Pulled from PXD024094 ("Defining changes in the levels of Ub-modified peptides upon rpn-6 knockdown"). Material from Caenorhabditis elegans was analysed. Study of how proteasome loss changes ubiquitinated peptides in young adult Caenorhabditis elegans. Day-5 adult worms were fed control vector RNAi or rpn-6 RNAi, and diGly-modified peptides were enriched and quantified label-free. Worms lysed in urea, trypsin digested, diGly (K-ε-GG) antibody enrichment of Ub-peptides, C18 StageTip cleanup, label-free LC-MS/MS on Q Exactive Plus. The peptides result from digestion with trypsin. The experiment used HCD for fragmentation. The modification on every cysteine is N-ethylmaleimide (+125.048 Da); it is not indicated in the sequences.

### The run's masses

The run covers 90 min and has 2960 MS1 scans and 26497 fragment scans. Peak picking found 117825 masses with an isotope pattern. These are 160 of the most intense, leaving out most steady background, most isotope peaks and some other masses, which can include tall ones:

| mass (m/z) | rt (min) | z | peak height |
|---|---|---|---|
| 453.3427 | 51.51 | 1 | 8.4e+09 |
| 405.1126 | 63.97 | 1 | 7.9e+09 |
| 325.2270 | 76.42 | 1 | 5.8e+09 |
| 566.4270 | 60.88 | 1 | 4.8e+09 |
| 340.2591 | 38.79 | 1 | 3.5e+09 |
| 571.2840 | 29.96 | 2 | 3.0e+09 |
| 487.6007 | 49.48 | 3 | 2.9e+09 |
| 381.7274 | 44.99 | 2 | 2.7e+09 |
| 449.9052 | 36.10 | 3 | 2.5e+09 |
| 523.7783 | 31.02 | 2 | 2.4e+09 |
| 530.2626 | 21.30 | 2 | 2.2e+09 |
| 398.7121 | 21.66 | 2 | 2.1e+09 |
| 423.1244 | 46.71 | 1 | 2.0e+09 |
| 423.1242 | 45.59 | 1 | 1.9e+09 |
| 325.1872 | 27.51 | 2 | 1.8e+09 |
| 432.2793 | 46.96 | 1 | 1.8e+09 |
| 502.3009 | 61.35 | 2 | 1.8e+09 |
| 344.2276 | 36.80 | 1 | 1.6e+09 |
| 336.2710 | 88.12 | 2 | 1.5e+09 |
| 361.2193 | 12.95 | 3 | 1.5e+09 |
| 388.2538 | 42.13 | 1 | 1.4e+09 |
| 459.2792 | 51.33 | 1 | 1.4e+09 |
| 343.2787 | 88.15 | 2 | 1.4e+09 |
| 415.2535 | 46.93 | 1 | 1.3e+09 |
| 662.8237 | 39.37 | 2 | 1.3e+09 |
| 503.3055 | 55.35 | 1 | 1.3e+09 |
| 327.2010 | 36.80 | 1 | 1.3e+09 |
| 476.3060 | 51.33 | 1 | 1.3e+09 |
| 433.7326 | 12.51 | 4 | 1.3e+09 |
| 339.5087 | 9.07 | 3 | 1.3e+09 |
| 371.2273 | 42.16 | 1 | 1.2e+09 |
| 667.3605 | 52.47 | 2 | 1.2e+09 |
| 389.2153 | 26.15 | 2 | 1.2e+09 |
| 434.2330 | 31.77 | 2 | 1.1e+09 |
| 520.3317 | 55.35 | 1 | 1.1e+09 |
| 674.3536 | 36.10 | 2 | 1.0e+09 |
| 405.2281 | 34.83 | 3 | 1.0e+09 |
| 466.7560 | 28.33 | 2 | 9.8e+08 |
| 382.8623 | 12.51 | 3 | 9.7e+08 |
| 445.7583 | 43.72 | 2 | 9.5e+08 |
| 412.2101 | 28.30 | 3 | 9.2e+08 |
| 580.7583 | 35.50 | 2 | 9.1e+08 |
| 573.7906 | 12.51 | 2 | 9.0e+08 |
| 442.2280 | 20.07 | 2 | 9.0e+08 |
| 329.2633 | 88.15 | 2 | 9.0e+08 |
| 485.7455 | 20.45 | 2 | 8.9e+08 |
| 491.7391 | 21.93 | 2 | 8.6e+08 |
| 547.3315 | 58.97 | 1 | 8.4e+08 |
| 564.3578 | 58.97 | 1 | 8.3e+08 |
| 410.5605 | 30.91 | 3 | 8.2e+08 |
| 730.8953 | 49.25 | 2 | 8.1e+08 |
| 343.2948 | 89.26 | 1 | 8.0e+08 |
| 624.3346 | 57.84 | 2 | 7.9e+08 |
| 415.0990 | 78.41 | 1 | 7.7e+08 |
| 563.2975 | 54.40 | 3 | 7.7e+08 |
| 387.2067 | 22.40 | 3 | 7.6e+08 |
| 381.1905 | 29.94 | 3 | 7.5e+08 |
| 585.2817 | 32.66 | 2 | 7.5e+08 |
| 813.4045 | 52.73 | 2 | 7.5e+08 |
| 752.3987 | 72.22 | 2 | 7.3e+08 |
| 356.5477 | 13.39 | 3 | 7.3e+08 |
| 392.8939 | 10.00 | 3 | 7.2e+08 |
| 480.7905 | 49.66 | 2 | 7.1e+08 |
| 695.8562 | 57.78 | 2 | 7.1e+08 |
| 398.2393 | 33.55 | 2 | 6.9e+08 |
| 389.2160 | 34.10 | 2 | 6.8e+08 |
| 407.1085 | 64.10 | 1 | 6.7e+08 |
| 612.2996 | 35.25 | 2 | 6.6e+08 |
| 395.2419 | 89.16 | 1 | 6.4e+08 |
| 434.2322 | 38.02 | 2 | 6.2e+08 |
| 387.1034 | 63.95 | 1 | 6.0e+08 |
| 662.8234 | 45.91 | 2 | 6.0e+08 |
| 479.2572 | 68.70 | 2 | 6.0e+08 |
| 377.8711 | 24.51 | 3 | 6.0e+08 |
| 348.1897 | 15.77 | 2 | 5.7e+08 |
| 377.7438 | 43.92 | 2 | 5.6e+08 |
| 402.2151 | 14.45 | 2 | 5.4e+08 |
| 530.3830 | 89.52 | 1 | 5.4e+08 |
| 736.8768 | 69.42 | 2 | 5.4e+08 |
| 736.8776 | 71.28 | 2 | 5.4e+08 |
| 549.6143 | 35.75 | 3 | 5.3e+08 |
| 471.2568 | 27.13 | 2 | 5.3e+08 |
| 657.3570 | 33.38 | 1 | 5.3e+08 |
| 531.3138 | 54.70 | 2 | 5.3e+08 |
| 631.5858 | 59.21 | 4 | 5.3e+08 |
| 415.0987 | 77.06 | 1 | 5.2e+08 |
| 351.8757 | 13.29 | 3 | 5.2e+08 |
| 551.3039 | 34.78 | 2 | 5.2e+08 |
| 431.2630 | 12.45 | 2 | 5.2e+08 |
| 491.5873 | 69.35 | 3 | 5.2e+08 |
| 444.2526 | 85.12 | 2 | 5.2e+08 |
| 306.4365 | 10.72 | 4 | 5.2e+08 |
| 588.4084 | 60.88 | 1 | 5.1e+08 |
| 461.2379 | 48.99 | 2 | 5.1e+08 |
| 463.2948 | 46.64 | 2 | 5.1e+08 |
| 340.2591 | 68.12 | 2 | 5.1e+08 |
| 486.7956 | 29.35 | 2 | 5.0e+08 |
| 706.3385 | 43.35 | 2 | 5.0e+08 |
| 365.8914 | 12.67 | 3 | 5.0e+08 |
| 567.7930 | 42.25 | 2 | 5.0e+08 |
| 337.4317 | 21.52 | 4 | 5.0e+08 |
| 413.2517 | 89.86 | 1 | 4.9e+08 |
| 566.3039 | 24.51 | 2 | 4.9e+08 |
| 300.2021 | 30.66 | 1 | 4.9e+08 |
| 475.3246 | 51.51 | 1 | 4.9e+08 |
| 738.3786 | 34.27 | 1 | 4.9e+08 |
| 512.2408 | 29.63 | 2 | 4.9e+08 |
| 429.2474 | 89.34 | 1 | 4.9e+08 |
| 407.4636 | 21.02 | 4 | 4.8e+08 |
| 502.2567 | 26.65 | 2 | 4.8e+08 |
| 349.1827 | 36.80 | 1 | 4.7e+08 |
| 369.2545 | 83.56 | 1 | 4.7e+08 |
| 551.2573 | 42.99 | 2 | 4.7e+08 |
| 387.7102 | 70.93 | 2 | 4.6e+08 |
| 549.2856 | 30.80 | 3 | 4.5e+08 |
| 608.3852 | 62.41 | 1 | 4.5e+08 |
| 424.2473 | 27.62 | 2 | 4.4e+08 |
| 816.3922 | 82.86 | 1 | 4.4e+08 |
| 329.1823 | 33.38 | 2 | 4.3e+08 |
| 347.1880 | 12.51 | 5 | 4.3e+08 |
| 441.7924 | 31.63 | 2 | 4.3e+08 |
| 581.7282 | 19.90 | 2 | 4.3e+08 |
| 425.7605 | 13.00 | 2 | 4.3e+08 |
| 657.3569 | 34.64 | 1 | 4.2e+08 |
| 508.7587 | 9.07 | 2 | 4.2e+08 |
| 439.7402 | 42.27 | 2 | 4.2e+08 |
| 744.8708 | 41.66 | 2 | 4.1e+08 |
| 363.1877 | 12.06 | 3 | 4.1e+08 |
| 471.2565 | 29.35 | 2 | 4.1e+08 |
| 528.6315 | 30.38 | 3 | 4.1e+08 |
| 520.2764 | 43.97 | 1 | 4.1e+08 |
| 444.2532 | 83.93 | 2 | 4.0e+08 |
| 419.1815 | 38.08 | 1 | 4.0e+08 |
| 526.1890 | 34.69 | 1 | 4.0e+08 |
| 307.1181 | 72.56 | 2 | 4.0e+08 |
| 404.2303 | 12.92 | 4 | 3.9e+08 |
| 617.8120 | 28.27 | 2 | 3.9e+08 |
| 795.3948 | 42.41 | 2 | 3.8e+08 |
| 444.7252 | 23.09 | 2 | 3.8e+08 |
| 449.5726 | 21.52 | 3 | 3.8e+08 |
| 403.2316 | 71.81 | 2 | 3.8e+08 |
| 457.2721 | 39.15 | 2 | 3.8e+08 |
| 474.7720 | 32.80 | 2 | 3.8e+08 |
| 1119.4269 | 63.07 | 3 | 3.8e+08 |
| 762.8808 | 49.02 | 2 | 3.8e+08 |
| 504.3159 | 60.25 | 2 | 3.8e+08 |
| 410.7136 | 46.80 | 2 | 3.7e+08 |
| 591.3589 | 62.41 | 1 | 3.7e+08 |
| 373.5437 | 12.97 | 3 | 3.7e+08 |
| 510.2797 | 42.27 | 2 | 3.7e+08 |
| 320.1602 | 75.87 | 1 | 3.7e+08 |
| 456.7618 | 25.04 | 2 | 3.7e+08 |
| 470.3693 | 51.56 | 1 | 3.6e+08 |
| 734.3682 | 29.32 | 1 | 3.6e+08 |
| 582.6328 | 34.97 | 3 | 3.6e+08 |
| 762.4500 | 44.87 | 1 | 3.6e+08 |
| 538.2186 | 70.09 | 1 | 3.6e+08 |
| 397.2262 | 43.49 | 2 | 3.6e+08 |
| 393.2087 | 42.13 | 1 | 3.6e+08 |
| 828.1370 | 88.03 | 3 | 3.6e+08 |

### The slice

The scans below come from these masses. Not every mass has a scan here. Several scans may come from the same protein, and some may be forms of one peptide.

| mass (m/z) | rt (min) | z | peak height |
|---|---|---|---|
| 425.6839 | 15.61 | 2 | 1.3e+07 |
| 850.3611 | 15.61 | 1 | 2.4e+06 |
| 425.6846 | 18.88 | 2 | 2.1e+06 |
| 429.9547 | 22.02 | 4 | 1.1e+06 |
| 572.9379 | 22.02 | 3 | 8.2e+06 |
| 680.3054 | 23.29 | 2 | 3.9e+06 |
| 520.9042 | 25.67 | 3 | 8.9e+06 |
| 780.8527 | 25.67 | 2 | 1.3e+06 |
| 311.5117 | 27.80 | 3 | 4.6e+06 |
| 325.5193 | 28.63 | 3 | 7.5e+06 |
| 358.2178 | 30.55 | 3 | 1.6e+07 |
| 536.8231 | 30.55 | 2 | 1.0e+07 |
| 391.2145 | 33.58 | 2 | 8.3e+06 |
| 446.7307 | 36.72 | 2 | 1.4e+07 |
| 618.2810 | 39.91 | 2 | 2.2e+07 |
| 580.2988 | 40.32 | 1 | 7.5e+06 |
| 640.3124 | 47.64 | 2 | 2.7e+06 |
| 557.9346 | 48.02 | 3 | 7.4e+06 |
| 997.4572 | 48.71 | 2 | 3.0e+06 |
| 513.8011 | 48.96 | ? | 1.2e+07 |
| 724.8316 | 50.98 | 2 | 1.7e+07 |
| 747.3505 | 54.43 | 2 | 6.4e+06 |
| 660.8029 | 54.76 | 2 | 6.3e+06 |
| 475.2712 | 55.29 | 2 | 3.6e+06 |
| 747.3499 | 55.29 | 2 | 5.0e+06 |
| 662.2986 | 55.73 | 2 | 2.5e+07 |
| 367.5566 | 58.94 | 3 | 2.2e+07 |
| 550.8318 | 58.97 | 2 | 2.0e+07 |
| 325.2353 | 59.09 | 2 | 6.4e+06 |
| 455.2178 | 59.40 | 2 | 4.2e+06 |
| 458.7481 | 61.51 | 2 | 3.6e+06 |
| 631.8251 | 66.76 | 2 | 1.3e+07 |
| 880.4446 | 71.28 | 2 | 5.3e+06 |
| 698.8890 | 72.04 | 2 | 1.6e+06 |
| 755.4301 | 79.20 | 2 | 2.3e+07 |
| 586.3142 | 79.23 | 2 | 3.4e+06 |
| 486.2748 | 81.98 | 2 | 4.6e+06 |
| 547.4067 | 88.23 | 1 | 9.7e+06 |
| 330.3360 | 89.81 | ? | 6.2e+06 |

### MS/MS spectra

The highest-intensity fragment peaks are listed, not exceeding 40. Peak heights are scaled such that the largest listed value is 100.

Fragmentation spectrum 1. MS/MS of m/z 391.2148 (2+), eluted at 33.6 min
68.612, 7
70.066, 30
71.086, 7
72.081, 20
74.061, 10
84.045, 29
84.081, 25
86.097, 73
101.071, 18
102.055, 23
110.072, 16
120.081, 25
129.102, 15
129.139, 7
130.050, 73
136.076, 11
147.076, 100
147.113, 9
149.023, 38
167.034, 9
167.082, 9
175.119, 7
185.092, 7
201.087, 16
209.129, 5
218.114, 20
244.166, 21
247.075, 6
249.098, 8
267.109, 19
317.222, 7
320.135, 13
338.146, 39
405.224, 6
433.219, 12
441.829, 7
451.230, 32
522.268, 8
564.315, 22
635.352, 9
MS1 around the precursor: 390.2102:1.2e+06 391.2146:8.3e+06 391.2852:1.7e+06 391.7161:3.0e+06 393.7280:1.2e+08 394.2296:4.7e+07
Candidate sequences:
#1 EHALLAQ: 0.90
Peaks accounted for:
147.076 → y(1)
86.097 → imm L/I
130.050 → y(1)-NH3
338.146 → b(3)
451.230 → b(4)
84.045 → imm E-H2O
102.055 → a(1)
564.315 → b(5)
218.114 → y(2)
267.109 → b(2)
101.071 → imm Q
110.072 → imm H
201.087 → y(2)-NH3
320.135 → b(3)-H2O
433.219 → b(4)-H2O
635.352 → b(6)
249.098 → b(2)-H2O

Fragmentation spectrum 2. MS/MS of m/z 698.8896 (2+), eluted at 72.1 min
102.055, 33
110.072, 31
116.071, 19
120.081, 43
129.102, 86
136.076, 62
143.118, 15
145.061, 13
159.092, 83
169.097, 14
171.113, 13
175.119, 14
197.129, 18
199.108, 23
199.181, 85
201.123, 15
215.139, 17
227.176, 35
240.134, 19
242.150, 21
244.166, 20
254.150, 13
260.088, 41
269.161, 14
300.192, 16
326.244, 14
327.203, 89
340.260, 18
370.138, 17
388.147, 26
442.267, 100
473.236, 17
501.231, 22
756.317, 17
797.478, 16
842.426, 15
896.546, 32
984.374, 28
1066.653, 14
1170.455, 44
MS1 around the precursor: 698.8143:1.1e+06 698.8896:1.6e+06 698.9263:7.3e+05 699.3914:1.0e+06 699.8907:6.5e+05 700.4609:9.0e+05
Candidate sequences:
#1 SGDAGIVELIPTKP: 0.99
Peaks accounted for:
442.267 → y(4)
327.203 → y(3)-H2O
260.088 → b(3)
102.055 → imm E
896.546 → y(8)
388.147 → b(5)
501.231 → b(6)
242.150 → int AGI
244.166 → y(2)
116.071 → y(1)
473.236 → a(6)
370.138 → b(5)-H2O
797.478 → y(7)
842.426 → b(9)
1066.653 → y(10)
145.061 → b(2)

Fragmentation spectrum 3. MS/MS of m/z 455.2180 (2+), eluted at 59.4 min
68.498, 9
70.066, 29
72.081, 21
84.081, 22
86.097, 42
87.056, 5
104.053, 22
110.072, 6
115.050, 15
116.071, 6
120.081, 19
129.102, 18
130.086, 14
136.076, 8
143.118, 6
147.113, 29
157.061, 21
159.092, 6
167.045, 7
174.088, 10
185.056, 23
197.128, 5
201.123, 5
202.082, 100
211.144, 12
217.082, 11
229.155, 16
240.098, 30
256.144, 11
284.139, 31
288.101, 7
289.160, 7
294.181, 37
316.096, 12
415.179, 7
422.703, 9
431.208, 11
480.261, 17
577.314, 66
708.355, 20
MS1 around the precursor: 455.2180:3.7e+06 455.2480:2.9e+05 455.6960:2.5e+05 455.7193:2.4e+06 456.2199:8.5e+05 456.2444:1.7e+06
Candidate sequences:
#1 SNMPWFK: 0.99
Peaks accounted for:
202.082 → b(2)
577.314 → y(4)
294.181 → y(2)
284.139 → int PW
70.066 → imm P
147.113 → y(1)
185.056 → b(2)-NH3
84.081 → imm K-NH3
104.053 → imm M
708.355 → y(5)
120.081 → imm F
129.102 → y(1)-H2O
480.261 → y(3)
130.086 → y(1)-NH3
316.096 → b(3)-NH3
256.144 → int PW-CO
431.208 → int PWF
174.088 → a(2)
415.179 → int MPW
289.160 → y(4)²⁺
159.092 → imm W
87.056 → imm N

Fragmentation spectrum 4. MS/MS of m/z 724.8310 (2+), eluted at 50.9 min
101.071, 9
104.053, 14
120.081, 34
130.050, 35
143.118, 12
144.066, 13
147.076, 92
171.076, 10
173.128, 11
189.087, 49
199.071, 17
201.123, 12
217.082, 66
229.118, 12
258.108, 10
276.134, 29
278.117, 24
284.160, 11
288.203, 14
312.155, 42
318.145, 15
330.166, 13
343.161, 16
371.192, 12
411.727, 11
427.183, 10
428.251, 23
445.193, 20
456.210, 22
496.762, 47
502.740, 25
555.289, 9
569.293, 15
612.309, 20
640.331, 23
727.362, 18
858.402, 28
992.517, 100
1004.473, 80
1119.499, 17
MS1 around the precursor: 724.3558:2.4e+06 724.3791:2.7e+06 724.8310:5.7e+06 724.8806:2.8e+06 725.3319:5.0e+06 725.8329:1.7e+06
Candidate sequences:
#1 DTLDPDDKLASMQ: 0.85
#2 another sequence or form: 0.15
Peaks accounted for:
147.076 → y(1)
1004.473 → y(9)
217.082 → b(2)
189.087 → a(2)
312.155 → b(3)-H2O
130.050 → y(1)-NH3
502.740 → y(9)²⁺
278.117 → y(2)
640.331 → int PDDKLA
428.251 → int DKLA
456.210 → int PDDK
445.193 → b(4)
199.071 → b(2)-H2O
1119.499 → y(10)
569.293 → int PDDKL
104.053 → imm M
330.166 → b(3)
201.123 → int LD-CO
229.118 → int LD
427.183 → b(4)-H2O
101.071 → imm Q

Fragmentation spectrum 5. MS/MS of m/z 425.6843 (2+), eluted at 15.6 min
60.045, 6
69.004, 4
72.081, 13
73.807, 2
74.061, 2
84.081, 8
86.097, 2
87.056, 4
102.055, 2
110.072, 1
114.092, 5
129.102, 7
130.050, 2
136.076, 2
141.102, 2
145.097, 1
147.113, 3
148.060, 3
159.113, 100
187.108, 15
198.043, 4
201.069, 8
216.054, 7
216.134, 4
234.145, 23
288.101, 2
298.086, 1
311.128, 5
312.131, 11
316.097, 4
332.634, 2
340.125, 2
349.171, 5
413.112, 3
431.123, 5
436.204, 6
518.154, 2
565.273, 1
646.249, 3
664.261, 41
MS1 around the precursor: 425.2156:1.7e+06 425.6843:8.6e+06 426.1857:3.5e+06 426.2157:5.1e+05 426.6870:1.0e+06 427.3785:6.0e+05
Candidate sequences:
#1 SVCSDSK: 0.99
Peaks accounted for:
159.113 → a(2)
664.261 → y(5)
234.145 → y(2)
187.108 → b(2)
72.081 → imm V
84.081 → imm K-NH3
129.102 → y(1)-H2O
60.045 → a(1)
436.204 → y(4)
431.123 → int CSD
349.171 → y(3)
216.134 → y(2)-H2O
316.097 → int CS
147.113 → y(1)
646.249 → y(5)-H2O
413.112 → int CSD-H2O
518.154 → int CSDS
332.634 → y(5)²⁺
288.101 → int CS-CO
298.086 → int CS-H2O

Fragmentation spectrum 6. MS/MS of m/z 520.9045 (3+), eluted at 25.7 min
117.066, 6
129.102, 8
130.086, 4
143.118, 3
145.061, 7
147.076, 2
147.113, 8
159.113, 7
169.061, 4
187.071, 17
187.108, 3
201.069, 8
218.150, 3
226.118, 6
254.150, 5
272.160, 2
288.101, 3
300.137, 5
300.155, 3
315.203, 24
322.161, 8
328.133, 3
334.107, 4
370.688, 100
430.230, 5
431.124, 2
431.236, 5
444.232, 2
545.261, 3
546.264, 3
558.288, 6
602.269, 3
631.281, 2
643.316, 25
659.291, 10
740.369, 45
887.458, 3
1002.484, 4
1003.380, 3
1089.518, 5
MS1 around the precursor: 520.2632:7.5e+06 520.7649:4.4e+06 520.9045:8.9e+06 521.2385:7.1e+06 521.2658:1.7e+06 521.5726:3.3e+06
Candidate sequences:
#1 GSVCSDSK(gg)QDPAK: 0.99
Peaks accounted for:
315.203 → y(3)
659.291 → y(10)²⁺
129.102 → y(1)-H2O
147.113 → y(1)
145.061 → b(2)
226.118 → b(3)-H2O
117.066 → a(2)
558.288 → y(5)
1089.518 → y(9)
430.230 → y(4)
130.086 → y(1)-NH3
1002.484 → y(8)
887.458 → y(7)
545.261 → y(9)²⁺
218.150 → y(2)
431.124 → int CSD
444.232 → y(7)²⁺

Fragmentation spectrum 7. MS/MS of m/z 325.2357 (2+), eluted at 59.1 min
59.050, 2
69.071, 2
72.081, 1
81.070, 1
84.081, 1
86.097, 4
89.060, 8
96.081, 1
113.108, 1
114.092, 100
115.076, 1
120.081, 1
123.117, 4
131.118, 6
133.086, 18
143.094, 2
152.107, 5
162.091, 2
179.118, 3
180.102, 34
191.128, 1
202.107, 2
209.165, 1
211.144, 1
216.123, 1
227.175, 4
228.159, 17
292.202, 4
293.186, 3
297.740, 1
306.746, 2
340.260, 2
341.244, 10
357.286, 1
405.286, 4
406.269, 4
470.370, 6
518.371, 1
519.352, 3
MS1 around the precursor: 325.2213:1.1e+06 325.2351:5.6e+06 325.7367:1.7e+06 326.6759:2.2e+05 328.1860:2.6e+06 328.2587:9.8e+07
Candidate sequences: not identified

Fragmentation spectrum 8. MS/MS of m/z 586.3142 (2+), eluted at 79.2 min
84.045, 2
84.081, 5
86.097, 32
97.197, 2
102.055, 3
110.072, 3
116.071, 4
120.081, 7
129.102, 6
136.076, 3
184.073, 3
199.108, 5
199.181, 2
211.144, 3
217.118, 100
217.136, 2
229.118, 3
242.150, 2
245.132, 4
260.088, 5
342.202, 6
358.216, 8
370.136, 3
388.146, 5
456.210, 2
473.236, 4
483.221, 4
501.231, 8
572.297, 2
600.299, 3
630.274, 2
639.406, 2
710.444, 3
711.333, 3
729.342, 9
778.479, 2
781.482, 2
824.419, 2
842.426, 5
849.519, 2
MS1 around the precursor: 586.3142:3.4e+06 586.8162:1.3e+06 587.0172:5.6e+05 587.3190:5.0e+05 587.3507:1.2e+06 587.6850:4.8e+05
Compared with scan 2, this peptide measures about 225.15 Da lighter. Shared peaks include scan 2's b(3), b(5), b(6) and b(9). Shifted by that mass: scan 2's y(4) to 217.118 (y(2) here).
Candidate sequences:
#1 SGDAGIVELIPT: 0.99
Peaks accounted for:
217.118 → y(2)
86.097 → imm L/I
729.342 → b(8)
501.231 → b(6)
342.202 → int IVE
842.426 → b(9)
260.088 → b(3)
199.108 → y(2)-H2O
388.146 → b(5)
473.236 → a(6)
483.221 → b(6)-H2O
370.136 → b(5)-H2O
102.055 → y(1)-H2O
211.144 → int IP
229.118 → int VE
600.299 → b(7)
711.333 → b(8)-H2O
242.150 → int AGI
84.045 → imm E-H2O
824.419 → b(9)-H2O

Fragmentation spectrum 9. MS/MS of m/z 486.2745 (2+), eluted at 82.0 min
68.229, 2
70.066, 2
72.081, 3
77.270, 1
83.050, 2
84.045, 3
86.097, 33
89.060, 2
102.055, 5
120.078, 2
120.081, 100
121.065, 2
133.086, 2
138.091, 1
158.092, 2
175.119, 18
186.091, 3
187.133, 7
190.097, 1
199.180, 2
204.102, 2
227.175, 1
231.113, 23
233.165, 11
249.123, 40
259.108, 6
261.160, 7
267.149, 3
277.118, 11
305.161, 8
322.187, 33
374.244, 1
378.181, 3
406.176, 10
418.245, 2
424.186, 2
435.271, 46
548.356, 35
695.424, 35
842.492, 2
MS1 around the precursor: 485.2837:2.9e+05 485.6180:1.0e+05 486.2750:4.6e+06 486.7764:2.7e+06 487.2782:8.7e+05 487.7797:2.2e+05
Candidate sequences:
#1 EFFLIFR: 0.90
Peaks accounted for:
120.081 → imm F
435.271 → y(3)
249.123 → a(2)
548.356 → y(4)
695.424 → y(5)
86.097 → imm L/I
322.187 → y(2)
175.119 → y(1)
277.118 → b(2)
233.165 → int FL-CO
406.176 → b(3)-H2O
305.161 → y(2)-NH3
261.160 → int FL
259.108 → b(2)-H2O
102.055 → a(1)
84.045 → imm E-H2O
199.180 → int LI-CO
158.092 → y(1)-NH3
842.492 → y(6)
418.245 → y(3)-NH3
424.186 → b(3)
227.175 → int LI
374.244 → int FLI

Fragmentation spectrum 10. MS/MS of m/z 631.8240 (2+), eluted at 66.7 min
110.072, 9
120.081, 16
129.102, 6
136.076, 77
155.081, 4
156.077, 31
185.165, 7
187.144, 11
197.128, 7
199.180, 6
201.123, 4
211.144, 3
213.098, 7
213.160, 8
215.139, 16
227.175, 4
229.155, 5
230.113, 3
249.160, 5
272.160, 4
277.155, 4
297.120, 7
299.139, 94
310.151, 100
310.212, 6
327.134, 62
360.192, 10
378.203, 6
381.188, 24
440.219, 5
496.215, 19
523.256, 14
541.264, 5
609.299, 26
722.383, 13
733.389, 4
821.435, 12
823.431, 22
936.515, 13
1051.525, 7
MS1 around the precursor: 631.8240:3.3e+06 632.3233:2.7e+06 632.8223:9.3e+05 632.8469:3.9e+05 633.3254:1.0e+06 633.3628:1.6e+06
Candidate sequences:
#1 YYITIIDAPGH: 0.99
Peaks accounted for:
310.151 → y(3)
299.139 → a(2)
136.076 → imm Y
327.134 → b(2)
156.077 → y(1)
609.299 → y(6)
381.188 → y(4)
823.431 → y(8)
496.215 → y(5)
215.139 → int IT
523.256 → b(4)-H2O
722.383 → y(7)
936.515 → y(9)
187.144 → int IT-CO
360.192 → int YIT-H2O
110.072 → imm H
213.098 → y(2)
197.128 → int IT-H2O
199.180 → int II-CO
378.203 → int YIT
249.160 → int YI-CO
541.264 → b(4)
440.219 → b(3)
277.155 → int YI
227.175 → int II
155.081 → int PG

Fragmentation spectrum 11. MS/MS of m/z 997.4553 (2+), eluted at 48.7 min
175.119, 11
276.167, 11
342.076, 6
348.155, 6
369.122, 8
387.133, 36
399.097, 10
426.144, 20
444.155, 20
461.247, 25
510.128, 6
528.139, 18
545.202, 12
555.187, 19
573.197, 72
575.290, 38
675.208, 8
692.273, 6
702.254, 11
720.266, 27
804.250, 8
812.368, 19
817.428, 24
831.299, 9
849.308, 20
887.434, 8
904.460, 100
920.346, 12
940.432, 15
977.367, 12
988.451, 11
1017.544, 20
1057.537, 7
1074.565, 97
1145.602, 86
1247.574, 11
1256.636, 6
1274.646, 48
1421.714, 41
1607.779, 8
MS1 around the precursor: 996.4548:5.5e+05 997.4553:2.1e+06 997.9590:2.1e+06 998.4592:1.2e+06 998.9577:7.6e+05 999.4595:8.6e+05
Candidate sequences:
#1 CGTGEFEAGISK(gg)NGQTR: 0.99
Peaks accounted for:
904.460 → y(7)
1074.565 → y(9)
1145.602 → y(10)
573.197 → b(5)
1274.646 → y(11)
1421.714 → y(12)
575.290 → y(5)
387.133 → b(3)
720.266 → b(6)
461.247 → y(4)
817.428 → y(6)
426.144 → b(4)-H2O
849.308 → b(7)
444.155 → b(4)
1017.544 → y(8)
555.187 → b(5)-H2O
545.202 → a(5)
920.346 → b(8)
977.367 → b(9)
276.167 → y(2)
702.254 → b(6)-H2O
988.451 → parent-H2O²⁺
175.119 → y(1)
831.299 → b(7)-H2O
887.434 → y(7)-NH3
369.122 → b(3)-H2O
1607.779 → y(14)
1057.537 → y(9)-NH3
1256.636 → y(11)-H2O
348.155 → int FEA
692.273 → a(6)

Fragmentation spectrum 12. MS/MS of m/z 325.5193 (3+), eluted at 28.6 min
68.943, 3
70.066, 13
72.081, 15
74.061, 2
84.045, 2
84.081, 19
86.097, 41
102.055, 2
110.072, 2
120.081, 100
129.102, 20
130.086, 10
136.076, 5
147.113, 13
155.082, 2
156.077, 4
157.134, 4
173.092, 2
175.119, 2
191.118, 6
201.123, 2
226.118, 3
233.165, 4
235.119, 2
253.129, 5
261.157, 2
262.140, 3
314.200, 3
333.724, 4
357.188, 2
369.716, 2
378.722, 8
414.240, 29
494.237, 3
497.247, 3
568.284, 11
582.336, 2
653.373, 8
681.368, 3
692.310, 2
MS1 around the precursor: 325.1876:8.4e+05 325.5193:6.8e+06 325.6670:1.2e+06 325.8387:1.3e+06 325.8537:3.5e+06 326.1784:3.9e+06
Candidate sequences:
#1 FAERPNIK: 0.95
Peaks accounted for:
120.081 → imm F
86.097 → imm L/I
414.240 → y(7)²⁺
129.102 → y(1)-H2O
84.081 → imm K-NH3
147.113 → y(1)
70.066 → imm P
130.086 → y(1)-NH3
378.722 → y(6)²⁺
191.118 → a(2)
497.247 → int ERPN
314.200 → y(5)²⁺
102.055 → imm E
84.045 → imm E-H2O
74.061 → y(1)²⁺
357.188 → int AER
369.716 → y(6)-H2O²⁺

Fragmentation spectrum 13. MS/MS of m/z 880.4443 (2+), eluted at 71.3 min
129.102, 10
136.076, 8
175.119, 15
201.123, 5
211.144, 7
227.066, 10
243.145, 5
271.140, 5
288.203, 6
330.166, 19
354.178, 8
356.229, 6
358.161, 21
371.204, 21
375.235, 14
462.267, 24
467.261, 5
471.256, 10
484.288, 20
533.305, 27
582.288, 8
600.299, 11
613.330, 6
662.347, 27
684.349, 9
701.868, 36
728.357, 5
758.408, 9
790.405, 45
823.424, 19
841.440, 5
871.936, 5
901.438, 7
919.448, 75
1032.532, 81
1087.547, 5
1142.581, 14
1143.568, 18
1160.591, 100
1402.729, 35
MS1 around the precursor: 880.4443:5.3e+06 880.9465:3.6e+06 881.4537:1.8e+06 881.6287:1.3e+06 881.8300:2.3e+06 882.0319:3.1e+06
Candidate sequences:
#1 (ac)-SDIK(gg)QLEQEASSLR: 0.99
Peaks accounted for:
1160.591 → y(10)
1032.532 → y(9)
919.448 → y(8)
790.405 → y(7)
701.868 → y(11)²⁺
1402.729 → y(11)
662.347 → y(6)
533.305 → y(5)
462.267 → y(4)
358.161 → b(3)
371.204 → int K(gg)Q
484.288 → int IK(gg)Q
330.166 → a(3)
823.424 → b(6)-H2O
1143.568 → y(10)-NH3
175.119 → y(1)
375.235 → y(3)
1142.581 → y(10)-H2O
600.299 → b(4)
227.066 → b(2)-H2O
471.256 → int DIK(gg)
758.408 → y(12)²⁺
582.288 → b(4)-H2O
901.438 → y(8)-H2O
613.330 → int K(gg)QLE
288.203 → y(2)
356.229 → int IK(gg)
728.357 → b(5)
201.123 → int SL
841.440 → b(6)
871.936 → parent-NH3²⁺

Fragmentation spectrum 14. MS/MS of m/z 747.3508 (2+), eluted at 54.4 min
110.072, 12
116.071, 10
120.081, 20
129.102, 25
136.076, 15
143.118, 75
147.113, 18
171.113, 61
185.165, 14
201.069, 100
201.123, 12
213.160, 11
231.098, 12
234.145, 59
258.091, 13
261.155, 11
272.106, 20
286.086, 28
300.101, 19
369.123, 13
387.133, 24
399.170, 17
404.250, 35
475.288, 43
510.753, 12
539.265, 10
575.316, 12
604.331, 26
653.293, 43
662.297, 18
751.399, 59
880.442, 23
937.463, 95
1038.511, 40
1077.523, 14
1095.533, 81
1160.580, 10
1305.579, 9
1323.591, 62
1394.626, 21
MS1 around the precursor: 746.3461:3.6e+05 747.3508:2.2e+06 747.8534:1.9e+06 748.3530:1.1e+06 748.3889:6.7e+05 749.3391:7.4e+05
Candidate sequences:
#1 VACGTGEFEAGISK: 0.99
Peaks accounted for:
937.463 → y(9)
1095.533 → y(11)
143.118 → a(2)
1323.591 → y(12)
171.113 → b(2)
751.399 → y(7)
234.145 → y(2)
653.293 → y(12)-H2O²⁺
475.288 → y(5)
1038.511 → y(10)
404.250 → y(4)
286.086 → int CG
604.331 → y(6)
129.102 → y(1)-H2O
387.133 → int CGT
880.442 → y(8)
1394.626 → y(13)
272.106 → int AC-CO
120.081 → imm F
300.101 → int AC
662.297 → y(12)²⁺
147.113 → y(1)
399.170 → b(3)
1077.523 → y(11)-H2O
369.123 → int CGT-H2O
258.091 → int CG-CO
510.753 → y(10)-H2O²⁺
201.123 → int IS
539.265 → y(11)-H2O²⁺
1305.579 → y(12)-H2O

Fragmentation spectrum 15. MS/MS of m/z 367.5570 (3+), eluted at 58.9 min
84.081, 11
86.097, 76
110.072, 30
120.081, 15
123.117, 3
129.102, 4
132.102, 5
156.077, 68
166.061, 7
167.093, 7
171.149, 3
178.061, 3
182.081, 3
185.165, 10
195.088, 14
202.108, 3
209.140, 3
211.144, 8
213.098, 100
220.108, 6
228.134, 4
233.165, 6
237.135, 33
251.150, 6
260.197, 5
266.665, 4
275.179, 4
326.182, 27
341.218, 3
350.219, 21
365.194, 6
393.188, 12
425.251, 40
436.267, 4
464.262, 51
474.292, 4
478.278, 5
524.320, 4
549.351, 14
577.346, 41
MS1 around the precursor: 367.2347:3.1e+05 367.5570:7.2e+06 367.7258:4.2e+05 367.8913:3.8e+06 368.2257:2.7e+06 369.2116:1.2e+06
Candidate sequences:
#1 VHINIVVIGH: 0.99
Peaks accounted for:
213.098 → y(2)
86.097 → imm L/I
156.077 → y(1)
464.262 → b(4)
577.346 → b(5)
425.251 → y(4)
237.135 → b(2)
110.072 → imm H
326.182 → y(3)
350.219 → b(3)
195.088 → y(2)-H2O
549.351 → a(5)
251.150 → int HI
365.194 → int HIN
478.278 → int HINI
228.134 → int IN
524.320 → y(5)
436.267 → a(4)
341.218 → int INI
209.140 → a(2)

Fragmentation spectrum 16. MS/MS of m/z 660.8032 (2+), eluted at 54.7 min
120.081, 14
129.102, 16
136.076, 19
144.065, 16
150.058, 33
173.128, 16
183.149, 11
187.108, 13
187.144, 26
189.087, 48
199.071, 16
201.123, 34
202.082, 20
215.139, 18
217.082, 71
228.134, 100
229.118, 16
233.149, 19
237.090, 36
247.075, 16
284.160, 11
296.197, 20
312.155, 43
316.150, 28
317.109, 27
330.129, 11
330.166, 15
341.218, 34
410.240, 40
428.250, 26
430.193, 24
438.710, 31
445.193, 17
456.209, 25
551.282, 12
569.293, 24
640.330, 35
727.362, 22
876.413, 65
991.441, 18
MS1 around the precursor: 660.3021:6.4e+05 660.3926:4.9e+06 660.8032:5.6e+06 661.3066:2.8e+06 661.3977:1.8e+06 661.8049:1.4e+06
Compared with scan 4, the neutral mass is about 128.06 Da lighter. The peaks in common include that scan's b(2), b(3) and b(4). Moved by the same mass, divided by the ion's charge: that scan's y(2) to 150.058 (y(1) here), y(9) to 876.413 (y(8) here), y(9)²⁺ to 438.710 (y(8)²⁺ here), y(10) to 991.441 (y(9) here).
Candidate sequences:
#1 DTLDPDDKLASM: 0.85
#2 another sequence or form: 0.15
Peaks accounted for:
217.082 → b(2)
876.413 → y(8)
189.087 → a(2)
312.155 → b(3)-H2O
237.090 → y(2)
640.330 → int PDDKLA
150.058 → y(1)
438.710 → y(8)²⁺
428.250 → int DKLA
456.209 → int PDDK
569.293 → int PDDKL
430.193 → y(8)-NH3²⁺
991.441 → y(9)
445.193 → b(4)
199.071 → b(2)-H2O
330.166 → b(3)

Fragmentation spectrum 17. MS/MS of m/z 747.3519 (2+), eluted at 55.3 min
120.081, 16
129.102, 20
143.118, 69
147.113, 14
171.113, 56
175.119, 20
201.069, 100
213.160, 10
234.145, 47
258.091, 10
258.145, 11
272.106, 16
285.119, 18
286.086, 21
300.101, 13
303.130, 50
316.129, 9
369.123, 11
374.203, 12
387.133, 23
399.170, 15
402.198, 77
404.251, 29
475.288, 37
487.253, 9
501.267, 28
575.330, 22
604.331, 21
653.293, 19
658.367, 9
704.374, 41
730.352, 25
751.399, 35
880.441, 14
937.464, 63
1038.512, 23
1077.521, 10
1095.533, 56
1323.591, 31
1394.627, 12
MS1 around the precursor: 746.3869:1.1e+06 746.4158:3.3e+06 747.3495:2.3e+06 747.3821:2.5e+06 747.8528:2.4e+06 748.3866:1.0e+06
The same precursor as scan 14. Shared peaks include scan 14's y(6), y(7), y(8), y(9), y(10), y(11), y(12) and y(13).
Candidate sequences:
#1 VACGTGEFEAGISK: 0.99
Peaks accounted for:
143.118 → a(2)
937.464 → y(9)
171.113 → b(2)
1095.533 → y(11)
234.145 → y(2)
475.288 → y(5)
751.399 → y(7)
1323.591 → y(12)
404.251 → y(4)
387.133 → int CGT
1038.512 → y(10)
604.331 → y(6)
286.086 → int CG
129.102 → y(1)-H2O
653.293 → y(12)-H2O²⁺
272.106 → int AC-CO
120.081 → imm F
399.170 → b(3)
880.441 → y(8)
147.113 → y(1)
300.101 → int AC
1394.627 → y(13)
369.123 → int CGT-H2O
258.145 → int GIS
258.091 → int CG-CO
1077.521 → y(11)-H2O

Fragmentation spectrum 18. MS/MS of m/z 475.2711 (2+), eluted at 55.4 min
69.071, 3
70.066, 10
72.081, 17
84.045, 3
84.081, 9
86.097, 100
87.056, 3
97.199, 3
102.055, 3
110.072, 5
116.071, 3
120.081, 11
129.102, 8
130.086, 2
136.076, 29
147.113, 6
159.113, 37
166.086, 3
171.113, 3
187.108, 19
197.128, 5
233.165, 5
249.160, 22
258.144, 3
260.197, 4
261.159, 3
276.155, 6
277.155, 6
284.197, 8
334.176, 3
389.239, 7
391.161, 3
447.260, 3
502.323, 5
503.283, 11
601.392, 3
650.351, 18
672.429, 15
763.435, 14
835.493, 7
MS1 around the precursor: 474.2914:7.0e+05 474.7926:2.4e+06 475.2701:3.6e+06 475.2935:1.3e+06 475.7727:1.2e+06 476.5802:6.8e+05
Candidate sequences:
#1 SVIFGGEIK: 0.99
Peaks accounted for:
86.097 → imm L/I
159.113 → a(2)
187.108 → b(2)
650.351 → y(6)
72.081 → imm V
763.435 → y(7)
120.081 → imm F
503.283 → y(5)
84.081 → imm K-NH3
129.102 → y(1)-H2O
389.239 → y(3)
147.113 → y(1)
233.165 → int IF-CO
260.197 → y(2)
84.045 → imm E-H2O
261.159 → int IF
102.055 → imm E
447.260 → b(4)
391.161 → int FGGE
130.086 → y(1)-NH3

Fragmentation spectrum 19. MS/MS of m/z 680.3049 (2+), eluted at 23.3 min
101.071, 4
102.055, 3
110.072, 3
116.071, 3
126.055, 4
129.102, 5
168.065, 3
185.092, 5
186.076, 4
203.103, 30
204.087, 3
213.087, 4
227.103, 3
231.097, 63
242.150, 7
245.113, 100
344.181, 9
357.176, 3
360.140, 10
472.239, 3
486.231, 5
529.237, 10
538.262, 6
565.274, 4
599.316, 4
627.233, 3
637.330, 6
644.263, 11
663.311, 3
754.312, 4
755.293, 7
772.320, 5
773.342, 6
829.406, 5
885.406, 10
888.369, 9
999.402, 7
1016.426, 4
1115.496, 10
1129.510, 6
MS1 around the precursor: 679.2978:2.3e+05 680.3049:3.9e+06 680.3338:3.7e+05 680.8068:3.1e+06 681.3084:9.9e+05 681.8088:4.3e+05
Candidate sequences:
#1 TEIQDK(gg)GNDPE: 0.99
Peaks accounted for:
245.113 → y(2)
231.097 → b(2)
203.103 → a(2)
360.140 → y(3)
529.237 → int DK(gg)GN
1115.496 → b(9)
888.369 → y(7)
344.181 → b(3)
999.402 → y(8)-NH3
242.150 → int IQ
773.342 → y(6)
1129.510 → y(9)
829.406 → b(6)
486.231 → int QDK(gg)
213.087 → b(2)-H2O
1016.426 → y(8)
101.071 → imm Q
599.316 → int IQDK(gg)
227.103 → y(2)-H2O
102.055 → imm E
357.176 → int IQD
472.239 → b(4)

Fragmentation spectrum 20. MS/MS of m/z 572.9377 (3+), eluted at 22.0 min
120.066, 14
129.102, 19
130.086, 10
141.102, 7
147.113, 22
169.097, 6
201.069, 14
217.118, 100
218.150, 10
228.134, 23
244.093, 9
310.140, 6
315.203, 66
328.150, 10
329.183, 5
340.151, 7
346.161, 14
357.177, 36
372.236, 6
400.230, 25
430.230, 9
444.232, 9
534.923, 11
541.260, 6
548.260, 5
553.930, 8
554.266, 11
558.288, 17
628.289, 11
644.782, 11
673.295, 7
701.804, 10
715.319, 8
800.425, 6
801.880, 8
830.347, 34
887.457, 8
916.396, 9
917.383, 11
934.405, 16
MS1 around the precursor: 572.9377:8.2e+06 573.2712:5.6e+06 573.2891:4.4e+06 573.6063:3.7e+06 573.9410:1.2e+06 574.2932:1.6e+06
Against scan 6, this peptide measures about 156.10 Da heavier. Shared peaks include scan 6's y(1), y(2), y(3), y(4), y(5), y(7) and y(7)²⁺.
Candidate sequences:
#1 RGSVCSDSK(gg)QDPAK: 0.99
Peaks accounted for:
315.203 → y(3)
830.347 → b(7)
400.230 → b(4)
147.113 → y(1)
129.102 → y(1)-H2O
558.288 → y(5)
628.289 → b(5)
917.383 → b(8)
701.804 → b(11)²⁺
130.086 → y(1)-NH3
218.150 → y(2)
244.093 → int QD
430.230 → y(4)
444.232 → y(7)²⁺
715.319 → b(6)
887.457 → y(7)
141.102 → int PA-CO
372.236 → a(4)
541.260 → y(5)-NH3
800.425 → y(6)
169.097 → int PA

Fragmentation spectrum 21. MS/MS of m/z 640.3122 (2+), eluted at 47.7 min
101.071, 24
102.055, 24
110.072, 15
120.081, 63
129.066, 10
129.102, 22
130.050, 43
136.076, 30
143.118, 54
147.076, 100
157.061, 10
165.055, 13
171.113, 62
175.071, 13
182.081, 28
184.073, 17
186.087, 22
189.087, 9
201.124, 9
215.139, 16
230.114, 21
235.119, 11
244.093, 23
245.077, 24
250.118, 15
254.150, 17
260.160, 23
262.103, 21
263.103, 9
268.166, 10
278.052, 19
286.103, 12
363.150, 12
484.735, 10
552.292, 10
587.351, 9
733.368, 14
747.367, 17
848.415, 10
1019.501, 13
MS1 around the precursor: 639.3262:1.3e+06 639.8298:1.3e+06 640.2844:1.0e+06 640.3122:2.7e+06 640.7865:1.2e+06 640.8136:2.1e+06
Candidate sequences:
#1 VAFDEK(gg)LTQD: 0.60
#2 another sequence or form: 0.40
Peaks accounted for:
120.081 → imm F
171.113 → b(2)
143.118 → a(2)
245.077 → y(2)-NH3
102.055 → imm E
101.071 → imm Q
244.093 → y(2)-H2O
262.103 → y(2)
363.150 → y(3)

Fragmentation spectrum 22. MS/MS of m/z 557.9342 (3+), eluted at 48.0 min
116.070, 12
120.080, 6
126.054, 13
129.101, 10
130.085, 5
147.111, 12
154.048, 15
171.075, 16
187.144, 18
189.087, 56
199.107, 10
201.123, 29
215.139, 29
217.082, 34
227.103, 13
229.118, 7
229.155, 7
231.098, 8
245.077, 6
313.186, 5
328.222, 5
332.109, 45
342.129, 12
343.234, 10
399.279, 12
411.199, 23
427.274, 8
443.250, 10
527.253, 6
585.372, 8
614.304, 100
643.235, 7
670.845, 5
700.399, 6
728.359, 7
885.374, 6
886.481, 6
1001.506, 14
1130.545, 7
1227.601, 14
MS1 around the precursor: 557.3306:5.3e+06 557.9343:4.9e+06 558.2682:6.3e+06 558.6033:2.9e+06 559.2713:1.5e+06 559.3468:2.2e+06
Candidate sequences:
#1 SEDIPEDWDKNPVK: 0.99
Peaks accounted for:
614.304 → y(10)²⁺
189.087 → a(2)
332.109 → b(3)
217.082 → b(2)
201.123 → int DI-CO
1001.506 → y(8)
1227.601 → y(10)
227.103 → int PE
342.129 → int PED
147.111 → y(1)
129.101 → y(1)-H2O
343.234 → y(3)
199.107 → int PE-CO
585.372 → y(5)
643.235 → int PEDWD
1130.545 → y(9)
229.118 → int DI
229.155 → y(2)-NH3
728.359 → y(12)²⁺
886.481 → y(7)
700.399 → y(6)
245.077 → int ED
670.845 → y(11)²⁺
130.085 → y(1)-NH3

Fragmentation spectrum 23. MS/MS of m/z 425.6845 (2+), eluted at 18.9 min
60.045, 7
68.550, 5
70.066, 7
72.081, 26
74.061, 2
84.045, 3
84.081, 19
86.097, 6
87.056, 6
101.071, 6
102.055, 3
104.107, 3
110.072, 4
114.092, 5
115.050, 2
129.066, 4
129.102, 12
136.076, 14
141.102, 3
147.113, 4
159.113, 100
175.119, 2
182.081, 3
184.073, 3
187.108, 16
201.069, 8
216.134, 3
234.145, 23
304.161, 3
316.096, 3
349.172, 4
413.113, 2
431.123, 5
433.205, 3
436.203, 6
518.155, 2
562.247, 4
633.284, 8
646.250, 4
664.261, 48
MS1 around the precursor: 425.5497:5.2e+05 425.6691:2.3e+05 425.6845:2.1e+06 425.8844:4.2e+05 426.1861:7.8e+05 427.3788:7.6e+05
The same precursor as scan 5, but 3 min later. The peaks in common include scan 5's b(2), y(1), y(2), y(3), y(4) and y(5).
Candidate sequences:
#1 SVCSDSK: 0.99
Peaks accounted for:
159.113 → a(2)
664.261 → y(5)
72.081 → imm V
234.145 → y(2)
84.081 → imm K-NH3
187.108 → b(2)
129.102 → y(1)-H2O
60.045 → a(1)
436.203 → y(4)
431.123 → int CSD
147.113 → y(1)
349.172 → y(3)
646.250 → y(5)-H2O
316.096 → int CS
216.134 → y(2)-H2O
413.113 → int CSD-H2O
518.155 → int CSDS

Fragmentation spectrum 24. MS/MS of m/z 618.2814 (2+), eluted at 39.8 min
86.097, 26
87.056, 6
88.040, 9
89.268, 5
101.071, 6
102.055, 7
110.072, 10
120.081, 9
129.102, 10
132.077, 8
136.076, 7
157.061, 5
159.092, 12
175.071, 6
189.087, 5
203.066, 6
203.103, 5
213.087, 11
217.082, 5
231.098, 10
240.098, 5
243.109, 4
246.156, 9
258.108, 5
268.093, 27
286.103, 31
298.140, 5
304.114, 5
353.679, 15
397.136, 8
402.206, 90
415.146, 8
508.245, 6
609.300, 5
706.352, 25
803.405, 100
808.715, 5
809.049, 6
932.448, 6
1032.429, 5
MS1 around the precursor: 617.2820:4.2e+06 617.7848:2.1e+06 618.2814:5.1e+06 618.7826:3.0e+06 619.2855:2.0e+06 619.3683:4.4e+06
Candidate sequences:
#1 DSTEPPFSEAR: 0.99
Peaks accounted for:
803.405 → y(7)
402.206 → y(7)²⁺
286.103 → b(3)-H2O
706.352 → y(6)
353.679 → y(6)²⁺
213.087 → int TE-H2O
231.098 → int TE
88.040 → a(1)
120.081 → imm F
246.156 → y(2)
415.146 → b(4)-H2O
102.055 → imm E
203.066 → b(2)
932.448 → y(8)
508.245 → y(9)-H2O²⁺
175.071 → a(2)
189.087 → int ST
217.082 → int SE
304.114 → b(3)
203.103 → int TE-CO
609.300 → y(5)

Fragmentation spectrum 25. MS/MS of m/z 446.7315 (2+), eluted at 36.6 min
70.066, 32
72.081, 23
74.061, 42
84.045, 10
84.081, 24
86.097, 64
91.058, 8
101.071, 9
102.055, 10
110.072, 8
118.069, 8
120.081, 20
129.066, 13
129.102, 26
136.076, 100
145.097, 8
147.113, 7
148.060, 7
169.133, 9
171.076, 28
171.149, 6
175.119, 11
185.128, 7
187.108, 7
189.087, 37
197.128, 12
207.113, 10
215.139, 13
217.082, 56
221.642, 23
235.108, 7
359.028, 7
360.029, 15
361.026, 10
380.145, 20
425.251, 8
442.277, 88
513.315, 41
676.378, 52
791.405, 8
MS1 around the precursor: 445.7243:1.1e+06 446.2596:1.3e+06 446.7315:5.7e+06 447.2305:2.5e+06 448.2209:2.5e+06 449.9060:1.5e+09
Candidate sequences:
#1 TDYAPLGR: 0.99
Peaks accounted for:
136.076 → imm Y
442.277 → y(4)
86.097 → imm L/I
217.082 → b(2)
676.378 → y(6)
74.061 → a(1)
513.315 → y(5)
189.087 → a(2)
70.066 → imm P
221.642 → y(4)²⁺
380.145 → b(3)
175.119 → y(1)
207.113 → int YA-CO
791.405 → y(7)
425.251 → y(4)-NH3
235.108 → int YA

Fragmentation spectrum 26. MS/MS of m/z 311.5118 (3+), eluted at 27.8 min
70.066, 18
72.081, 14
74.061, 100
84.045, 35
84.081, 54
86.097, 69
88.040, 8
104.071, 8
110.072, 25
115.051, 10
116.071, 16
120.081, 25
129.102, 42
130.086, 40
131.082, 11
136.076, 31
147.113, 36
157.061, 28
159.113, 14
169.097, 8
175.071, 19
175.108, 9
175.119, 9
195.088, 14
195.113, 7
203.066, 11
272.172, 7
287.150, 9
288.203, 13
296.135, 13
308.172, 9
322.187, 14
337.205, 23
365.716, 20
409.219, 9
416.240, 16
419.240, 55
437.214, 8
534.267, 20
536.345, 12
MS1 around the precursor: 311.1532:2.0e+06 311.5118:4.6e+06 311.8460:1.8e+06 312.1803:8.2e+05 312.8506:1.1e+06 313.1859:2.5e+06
Candidate sequences:
#1 TTGHLIYK: 0.99
Peaks accounted for:
74.061 → y(1)²⁺
86.097 → imm L/I
84.081 → imm K-NH3
129.102 → y(1)-H2O
130.086 → y(1)-NH3
147.113 → y(1)
136.076 → imm Y
110.072 → imm H
337.205 → y(5)²⁺
365.716 → y(6)²⁺
416.240 → y(7)²⁺
195.088 → int GH
296.135 → int TGH
536.345 → y(4)
175.108 → a(2)
308.172 → int GHL
409.219 → int TGHL

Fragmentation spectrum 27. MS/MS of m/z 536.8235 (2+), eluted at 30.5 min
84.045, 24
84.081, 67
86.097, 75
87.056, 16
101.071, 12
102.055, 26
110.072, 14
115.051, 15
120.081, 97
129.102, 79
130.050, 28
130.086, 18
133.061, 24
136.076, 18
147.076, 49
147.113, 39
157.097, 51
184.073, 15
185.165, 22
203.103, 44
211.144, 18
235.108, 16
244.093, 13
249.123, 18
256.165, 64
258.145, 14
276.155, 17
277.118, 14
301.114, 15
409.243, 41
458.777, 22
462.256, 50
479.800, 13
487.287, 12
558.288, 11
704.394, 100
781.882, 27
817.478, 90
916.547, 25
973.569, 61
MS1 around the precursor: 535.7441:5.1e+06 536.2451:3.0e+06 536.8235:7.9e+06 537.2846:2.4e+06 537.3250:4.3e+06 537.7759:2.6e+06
Candidate sequences:
#1 VGVIK(gg)SVEK: 0.99
Peaks accounted for:
704.394 → y(5)
817.478 → y(6)
129.102 → a(2)
86.097 → imm L/I
84.081 → imm K-NH3
256.165 → b(3)
973.569 → y(8)
157.097 → b(2)
462.256 → y(4)
409.243 → y(6)²⁺
147.113 → y(1)
102.055 → imm E
916.547 → y(7)
84.045 → imm E-H2O
458.777 → y(7)²⁺
130.086 → y(1)-NH3
276.155 → y(2)
258.145 → y(2)-H2O
487.287 → y(8)²⁺
558.288 → int K(gg)SVE

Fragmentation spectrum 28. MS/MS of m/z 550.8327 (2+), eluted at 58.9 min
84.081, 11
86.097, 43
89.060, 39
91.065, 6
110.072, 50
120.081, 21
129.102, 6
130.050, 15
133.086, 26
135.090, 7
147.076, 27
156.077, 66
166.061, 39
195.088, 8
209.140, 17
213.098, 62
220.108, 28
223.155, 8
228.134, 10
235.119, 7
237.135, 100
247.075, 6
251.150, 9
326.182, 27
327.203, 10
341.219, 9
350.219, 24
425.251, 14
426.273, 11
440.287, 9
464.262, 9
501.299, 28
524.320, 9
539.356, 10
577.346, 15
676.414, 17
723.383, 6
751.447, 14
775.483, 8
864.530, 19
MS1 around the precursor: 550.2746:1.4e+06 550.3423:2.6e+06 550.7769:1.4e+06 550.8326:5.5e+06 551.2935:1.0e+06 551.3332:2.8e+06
The same neutral mass as scan 15, at another charge and at about the same time. Shared peaks include that scan's b(3), b(4), b(5), y(1), y(2), y(3), y(4) and y(5).
Candidate sequences:
#1 VHINIVVIGH: 0.99
Peaks accounted for:
237.135 → b(2)
156.077 → y(1)
213.098 → y(2)
110.072 → imm H
86.097 → imm L/I
501.299 → y(9)²⁺
326.182 → y(3)
350.219 → b(3)
864.530 → y(8)
676.414 → b(6)
209.140 → a(2)
577.346 → b(5)
751.447 → y(7)
425.251 → y(4)
426.273 → int NIVV
228.134 → int IN
327.203 → int NIV
440.287 → int INIV
464.262 → b(4)
524.320 → y(5)
341.219 → int INI
251.150 → int HI
775.483 → b(7)
223.155 → int HI-CO
195.088 → y(2)-H2O

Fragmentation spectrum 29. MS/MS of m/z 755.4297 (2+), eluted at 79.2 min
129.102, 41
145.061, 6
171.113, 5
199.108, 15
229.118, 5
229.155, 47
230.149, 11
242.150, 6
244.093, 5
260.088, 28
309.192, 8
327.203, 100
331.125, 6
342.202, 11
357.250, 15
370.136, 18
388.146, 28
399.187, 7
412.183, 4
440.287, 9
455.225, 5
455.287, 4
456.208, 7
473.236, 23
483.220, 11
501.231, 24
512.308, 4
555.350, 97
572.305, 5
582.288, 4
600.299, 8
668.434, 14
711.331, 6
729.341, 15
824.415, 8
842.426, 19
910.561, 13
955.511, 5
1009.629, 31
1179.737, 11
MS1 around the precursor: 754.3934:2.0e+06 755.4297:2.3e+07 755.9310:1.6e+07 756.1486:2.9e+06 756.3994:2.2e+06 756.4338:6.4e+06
Against scan 2, the neutral mass is about 113.08 Da heavier. Recurring here: scan 2's b(2), b(3), b(5), b(6) and b(9). Moved by the same mass: scan 2's y(1) to 229.155 (y(2) here), y(2) to 357.250 (y(3) here), y(4) to 555.350 (y(5) here), y(7) to 910.561 (y(8) here), y(8) to 1009.629 (y(9) here).
Candidate sequences:
#1 SGDAGIVELIPTKPL: 0.99
Peaks accounted for:
327.203 → int PTK
555.350 → y(5)
229.155 → y(2)
1009.629 → y(9)
388.146 → b(5)
260.088 → b(3)
501.231 → b(6)
473.236 → a(6)
842.426 → b(9)
370.136 → b(5)-H2O
199.108 → int PT
357.250 → y(3)
729.341 → b(8)
668.434 → y(6)
910.561 → y(8)
483.220 → b(6)-H2O
342.202 → int IVE
230.149 → int TK
1179.737 → y(11)
440.287 → y(4)-H2O
600.299 → b(7)
309.192 → int PTK-H2O
824.415 → b(9)-H2O
331.125 → b(4)
145.061 → b(2)
242.150 → int AGI
711.331 → b(8)-H2O
244.093 → int GDA
171.113 → int GI
955.511 → b(10)
572.305 → a(7)
229.118 → int VE
582.288 → b(7)-H2O
455.287 → int IVEL

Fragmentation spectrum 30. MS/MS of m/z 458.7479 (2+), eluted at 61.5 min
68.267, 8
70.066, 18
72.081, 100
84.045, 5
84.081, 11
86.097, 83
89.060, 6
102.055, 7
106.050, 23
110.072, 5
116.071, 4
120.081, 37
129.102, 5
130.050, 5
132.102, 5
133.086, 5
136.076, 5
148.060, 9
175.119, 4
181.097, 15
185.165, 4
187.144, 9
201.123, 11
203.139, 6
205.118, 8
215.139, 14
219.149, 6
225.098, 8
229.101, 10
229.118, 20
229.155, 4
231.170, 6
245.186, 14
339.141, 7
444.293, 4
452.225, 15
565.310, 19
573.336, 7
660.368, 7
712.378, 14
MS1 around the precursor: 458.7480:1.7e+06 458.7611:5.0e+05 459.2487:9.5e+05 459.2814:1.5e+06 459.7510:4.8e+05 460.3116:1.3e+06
Candidate sequences:
#1 SHNLLFVS: 0.99
Peaks accounted for:
72.081 → imm V
86.097 → imm L/I
120.081 → imm F
106.050 → y(1)
565.310 → b(5)
452.225 → b(4)
712.378 → b(6)
205.118 → y(2)
225.098 → b(2)
339.141 → b(3)
110.072 → imm H

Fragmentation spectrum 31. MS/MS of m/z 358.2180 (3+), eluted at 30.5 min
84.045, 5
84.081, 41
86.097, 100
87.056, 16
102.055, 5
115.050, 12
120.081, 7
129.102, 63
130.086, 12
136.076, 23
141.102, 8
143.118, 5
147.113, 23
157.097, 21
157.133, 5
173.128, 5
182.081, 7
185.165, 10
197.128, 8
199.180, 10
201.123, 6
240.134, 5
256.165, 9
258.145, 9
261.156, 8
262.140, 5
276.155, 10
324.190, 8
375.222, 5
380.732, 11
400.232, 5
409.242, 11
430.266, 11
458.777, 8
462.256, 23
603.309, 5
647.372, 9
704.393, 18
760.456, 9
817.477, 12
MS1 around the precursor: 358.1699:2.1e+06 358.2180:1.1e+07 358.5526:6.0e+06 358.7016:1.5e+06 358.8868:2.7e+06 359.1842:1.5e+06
Same neutral mass as scan 27, at another charge and at about the same time. Recurring here: that scan's b(3), y(1), y(2), y(4), y(5), y(6), y(6)²⁺ and y(7)²⁺.
Candidate sequences:
#1 VGVIK(gg)SVEK: 0.99
Peaks accounted for:
86.097 → imm L/I
129.102 → a(2)
84.081 → imm K-NH3
462.256 → y(4)
147.113 → y(1)
157.097 → b(2)
704.393 → y(5)
817.477 → y(6)
130.086 → y(1)-NH3
409.242 → y(6)²⁺
276.155 → y(2)
258.145 → y(2)-H2O
256.165 → b(3)
458.777 → y(7)²⁺
102.055 → imm E
375.222 → y(3)
84.045 → imm E-H2O

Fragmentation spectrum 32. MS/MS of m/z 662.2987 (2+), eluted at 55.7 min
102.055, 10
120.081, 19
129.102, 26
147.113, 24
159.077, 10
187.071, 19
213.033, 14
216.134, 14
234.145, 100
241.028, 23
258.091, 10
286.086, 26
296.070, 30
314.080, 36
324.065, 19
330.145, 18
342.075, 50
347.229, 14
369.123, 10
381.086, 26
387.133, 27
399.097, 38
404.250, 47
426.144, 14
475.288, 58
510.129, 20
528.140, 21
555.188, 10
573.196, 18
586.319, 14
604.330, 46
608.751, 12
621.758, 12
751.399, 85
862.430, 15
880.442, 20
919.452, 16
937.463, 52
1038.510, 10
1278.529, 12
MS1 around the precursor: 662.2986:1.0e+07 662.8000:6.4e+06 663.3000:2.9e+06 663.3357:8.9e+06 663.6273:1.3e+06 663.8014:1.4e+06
Compared with scan 14, the neutral mass is about 170.10 Da lighter. The peaks in common include that scan's y(2), y(4), y(5), y(6), y(7), y(8), y(9) and y(10).
Candidate sequences:
#1 CGTGEFEAGISK: 0.99
Peaks accounted for:
234.145 → y(2)
751.399 → y(7)
475.288 → y(5)
937.463 → y(9)
404.250 → y(4)
604.330 → y(6)
387.133 → b(3)
286.086 → b(2)
129.102 → y(1)-H2O
147.113 → y(1)
880.442 → y(8)
187.071 → int GE
120.081 → imm F
573.196 → b(5)
919.452 → y(9)-H2O
862.430 → y(8)-H2O
586.319 → y(6)-H2O
216.134 → y(2)-H2O
426.144 → b(4)-H2O
347.229 → y(3)
1038.510 → y(10)
555.188 → b(5)-H2O
258.091 → a(2)
159.077 → int GT
369.123 → b(3)-H2O
102.055 → imm E

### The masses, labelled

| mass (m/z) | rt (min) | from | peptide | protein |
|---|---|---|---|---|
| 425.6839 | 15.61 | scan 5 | SVCSDSK | eef-1A.1 |
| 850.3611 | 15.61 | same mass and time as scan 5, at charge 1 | SVCSDSK | eef-1A.1 |
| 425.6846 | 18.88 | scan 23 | SVCSDSK | eef-1A.1 |
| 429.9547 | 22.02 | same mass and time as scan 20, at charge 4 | RGSVCSDSK(gg)QDPAK | eef-1A.1 |
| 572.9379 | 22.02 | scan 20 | RGSVCSDSK(gg)QDPAK | eef-1A.1 |
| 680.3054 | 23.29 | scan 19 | TEIQDK(gg)GNDPE | protein-disulfide reductase (Q21763) |
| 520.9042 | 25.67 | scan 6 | GSVCSDSK(gg)QDPAK | eef-1A.1 |
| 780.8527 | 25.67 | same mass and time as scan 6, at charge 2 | GSVCSDSK(gg)QDPAK | eef-1A.1 |
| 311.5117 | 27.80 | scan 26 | TTGHLIYK | eef-1A.1 |
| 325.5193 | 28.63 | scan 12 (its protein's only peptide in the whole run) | FAERPNIK | gst-1 (rests on one peptide) |
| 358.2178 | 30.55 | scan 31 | VGVIK(gg)SVEK | eef-1A.1 |
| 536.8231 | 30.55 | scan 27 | VGVIK(gg)SVEK | eef-1A.1 |
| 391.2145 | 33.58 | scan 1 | EHALLAQ | eef-1A.1 |
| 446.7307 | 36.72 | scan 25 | TDYAPLGR | eef-1A.1 |
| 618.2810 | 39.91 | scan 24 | DSTEPPFSEAR | eef-1A.1 |
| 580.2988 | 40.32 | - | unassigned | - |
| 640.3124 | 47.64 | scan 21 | VAFDEK(gg)LTQD (uncertain) | pdi-2, if the peptide is right |
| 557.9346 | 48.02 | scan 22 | SEDIPEDWDKNPVK | pdi-2 |
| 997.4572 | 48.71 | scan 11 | CGTGEFEAGISK(gg)NGQTR | eef-1A.1 |
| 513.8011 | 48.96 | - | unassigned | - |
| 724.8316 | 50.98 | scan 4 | DTLDPDDKLASMQ | ttr-15 |
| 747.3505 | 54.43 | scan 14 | VACGTGEFEAGISK | eef-1A.1 |
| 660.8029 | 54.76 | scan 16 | DTLDPDDKLASM | ttr-15 |
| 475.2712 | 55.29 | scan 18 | SVIFGGEIK | pdi-2 |
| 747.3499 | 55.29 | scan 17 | VACGTGEFEAGISK | eef-1A.1 |
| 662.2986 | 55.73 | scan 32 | CGTGEFEAGISK | eef-1A.1 |
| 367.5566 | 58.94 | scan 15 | VHINIVVIGH | eef-1A.1 |
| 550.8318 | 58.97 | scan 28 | VHINIVVIGH | eef-1A.1 |
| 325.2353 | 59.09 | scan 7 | unassigned | - |
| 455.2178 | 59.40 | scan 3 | SNMPWFK | eef-1A.1 |
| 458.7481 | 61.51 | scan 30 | SHNLLFVS | pdi-2 |
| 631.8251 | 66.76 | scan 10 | YYITIIDAPGH | eef-1A.1 |
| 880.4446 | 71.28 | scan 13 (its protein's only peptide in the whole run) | (ac)-SDIK(gg)QLEQEASSLR | col-167 (rests on one peptide) |
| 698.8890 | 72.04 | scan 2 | SGDAGIVELIPTKP | eef-1A.1 |
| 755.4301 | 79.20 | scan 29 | SGDAGIVELIPTKPL | eef-1A.1 |
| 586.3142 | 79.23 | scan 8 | SGDAGIVELIPT | eef-1A.1 |
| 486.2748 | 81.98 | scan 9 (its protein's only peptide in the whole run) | EFFLIFR | efhd-1 (rests on one peptide) |
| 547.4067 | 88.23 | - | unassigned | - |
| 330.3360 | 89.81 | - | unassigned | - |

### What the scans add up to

- Scans 1, 2, 3, 5, 6, 8, 10, 11, 14, 15, 17, 20, 23, 24, 25, 26, 27, 28, 29, 31 and 32: 17 peptides of Elongation factor 1-alpha (eef-1A.1, P53013). These scans cover residues 6-15, 23-30, 85-95, 116-141, 156-166, 206-212, 322-335, 396-410, 416-423 and 435-443 of its 463 residues.
- Scans 4 and 16: 2 peptides of Transthyretin-like protein 15 (ttr-15, Q22288). These scans cover residues 47-59 of its 130 residues.
- Scans 18, 22 and 30: 3 peptides of Protein disulfide-isomerase 2 (pdi-2, Q17770). These scans cover residues 242-258 and 353-366 of its 493 residues. Scan 21 may belong here too.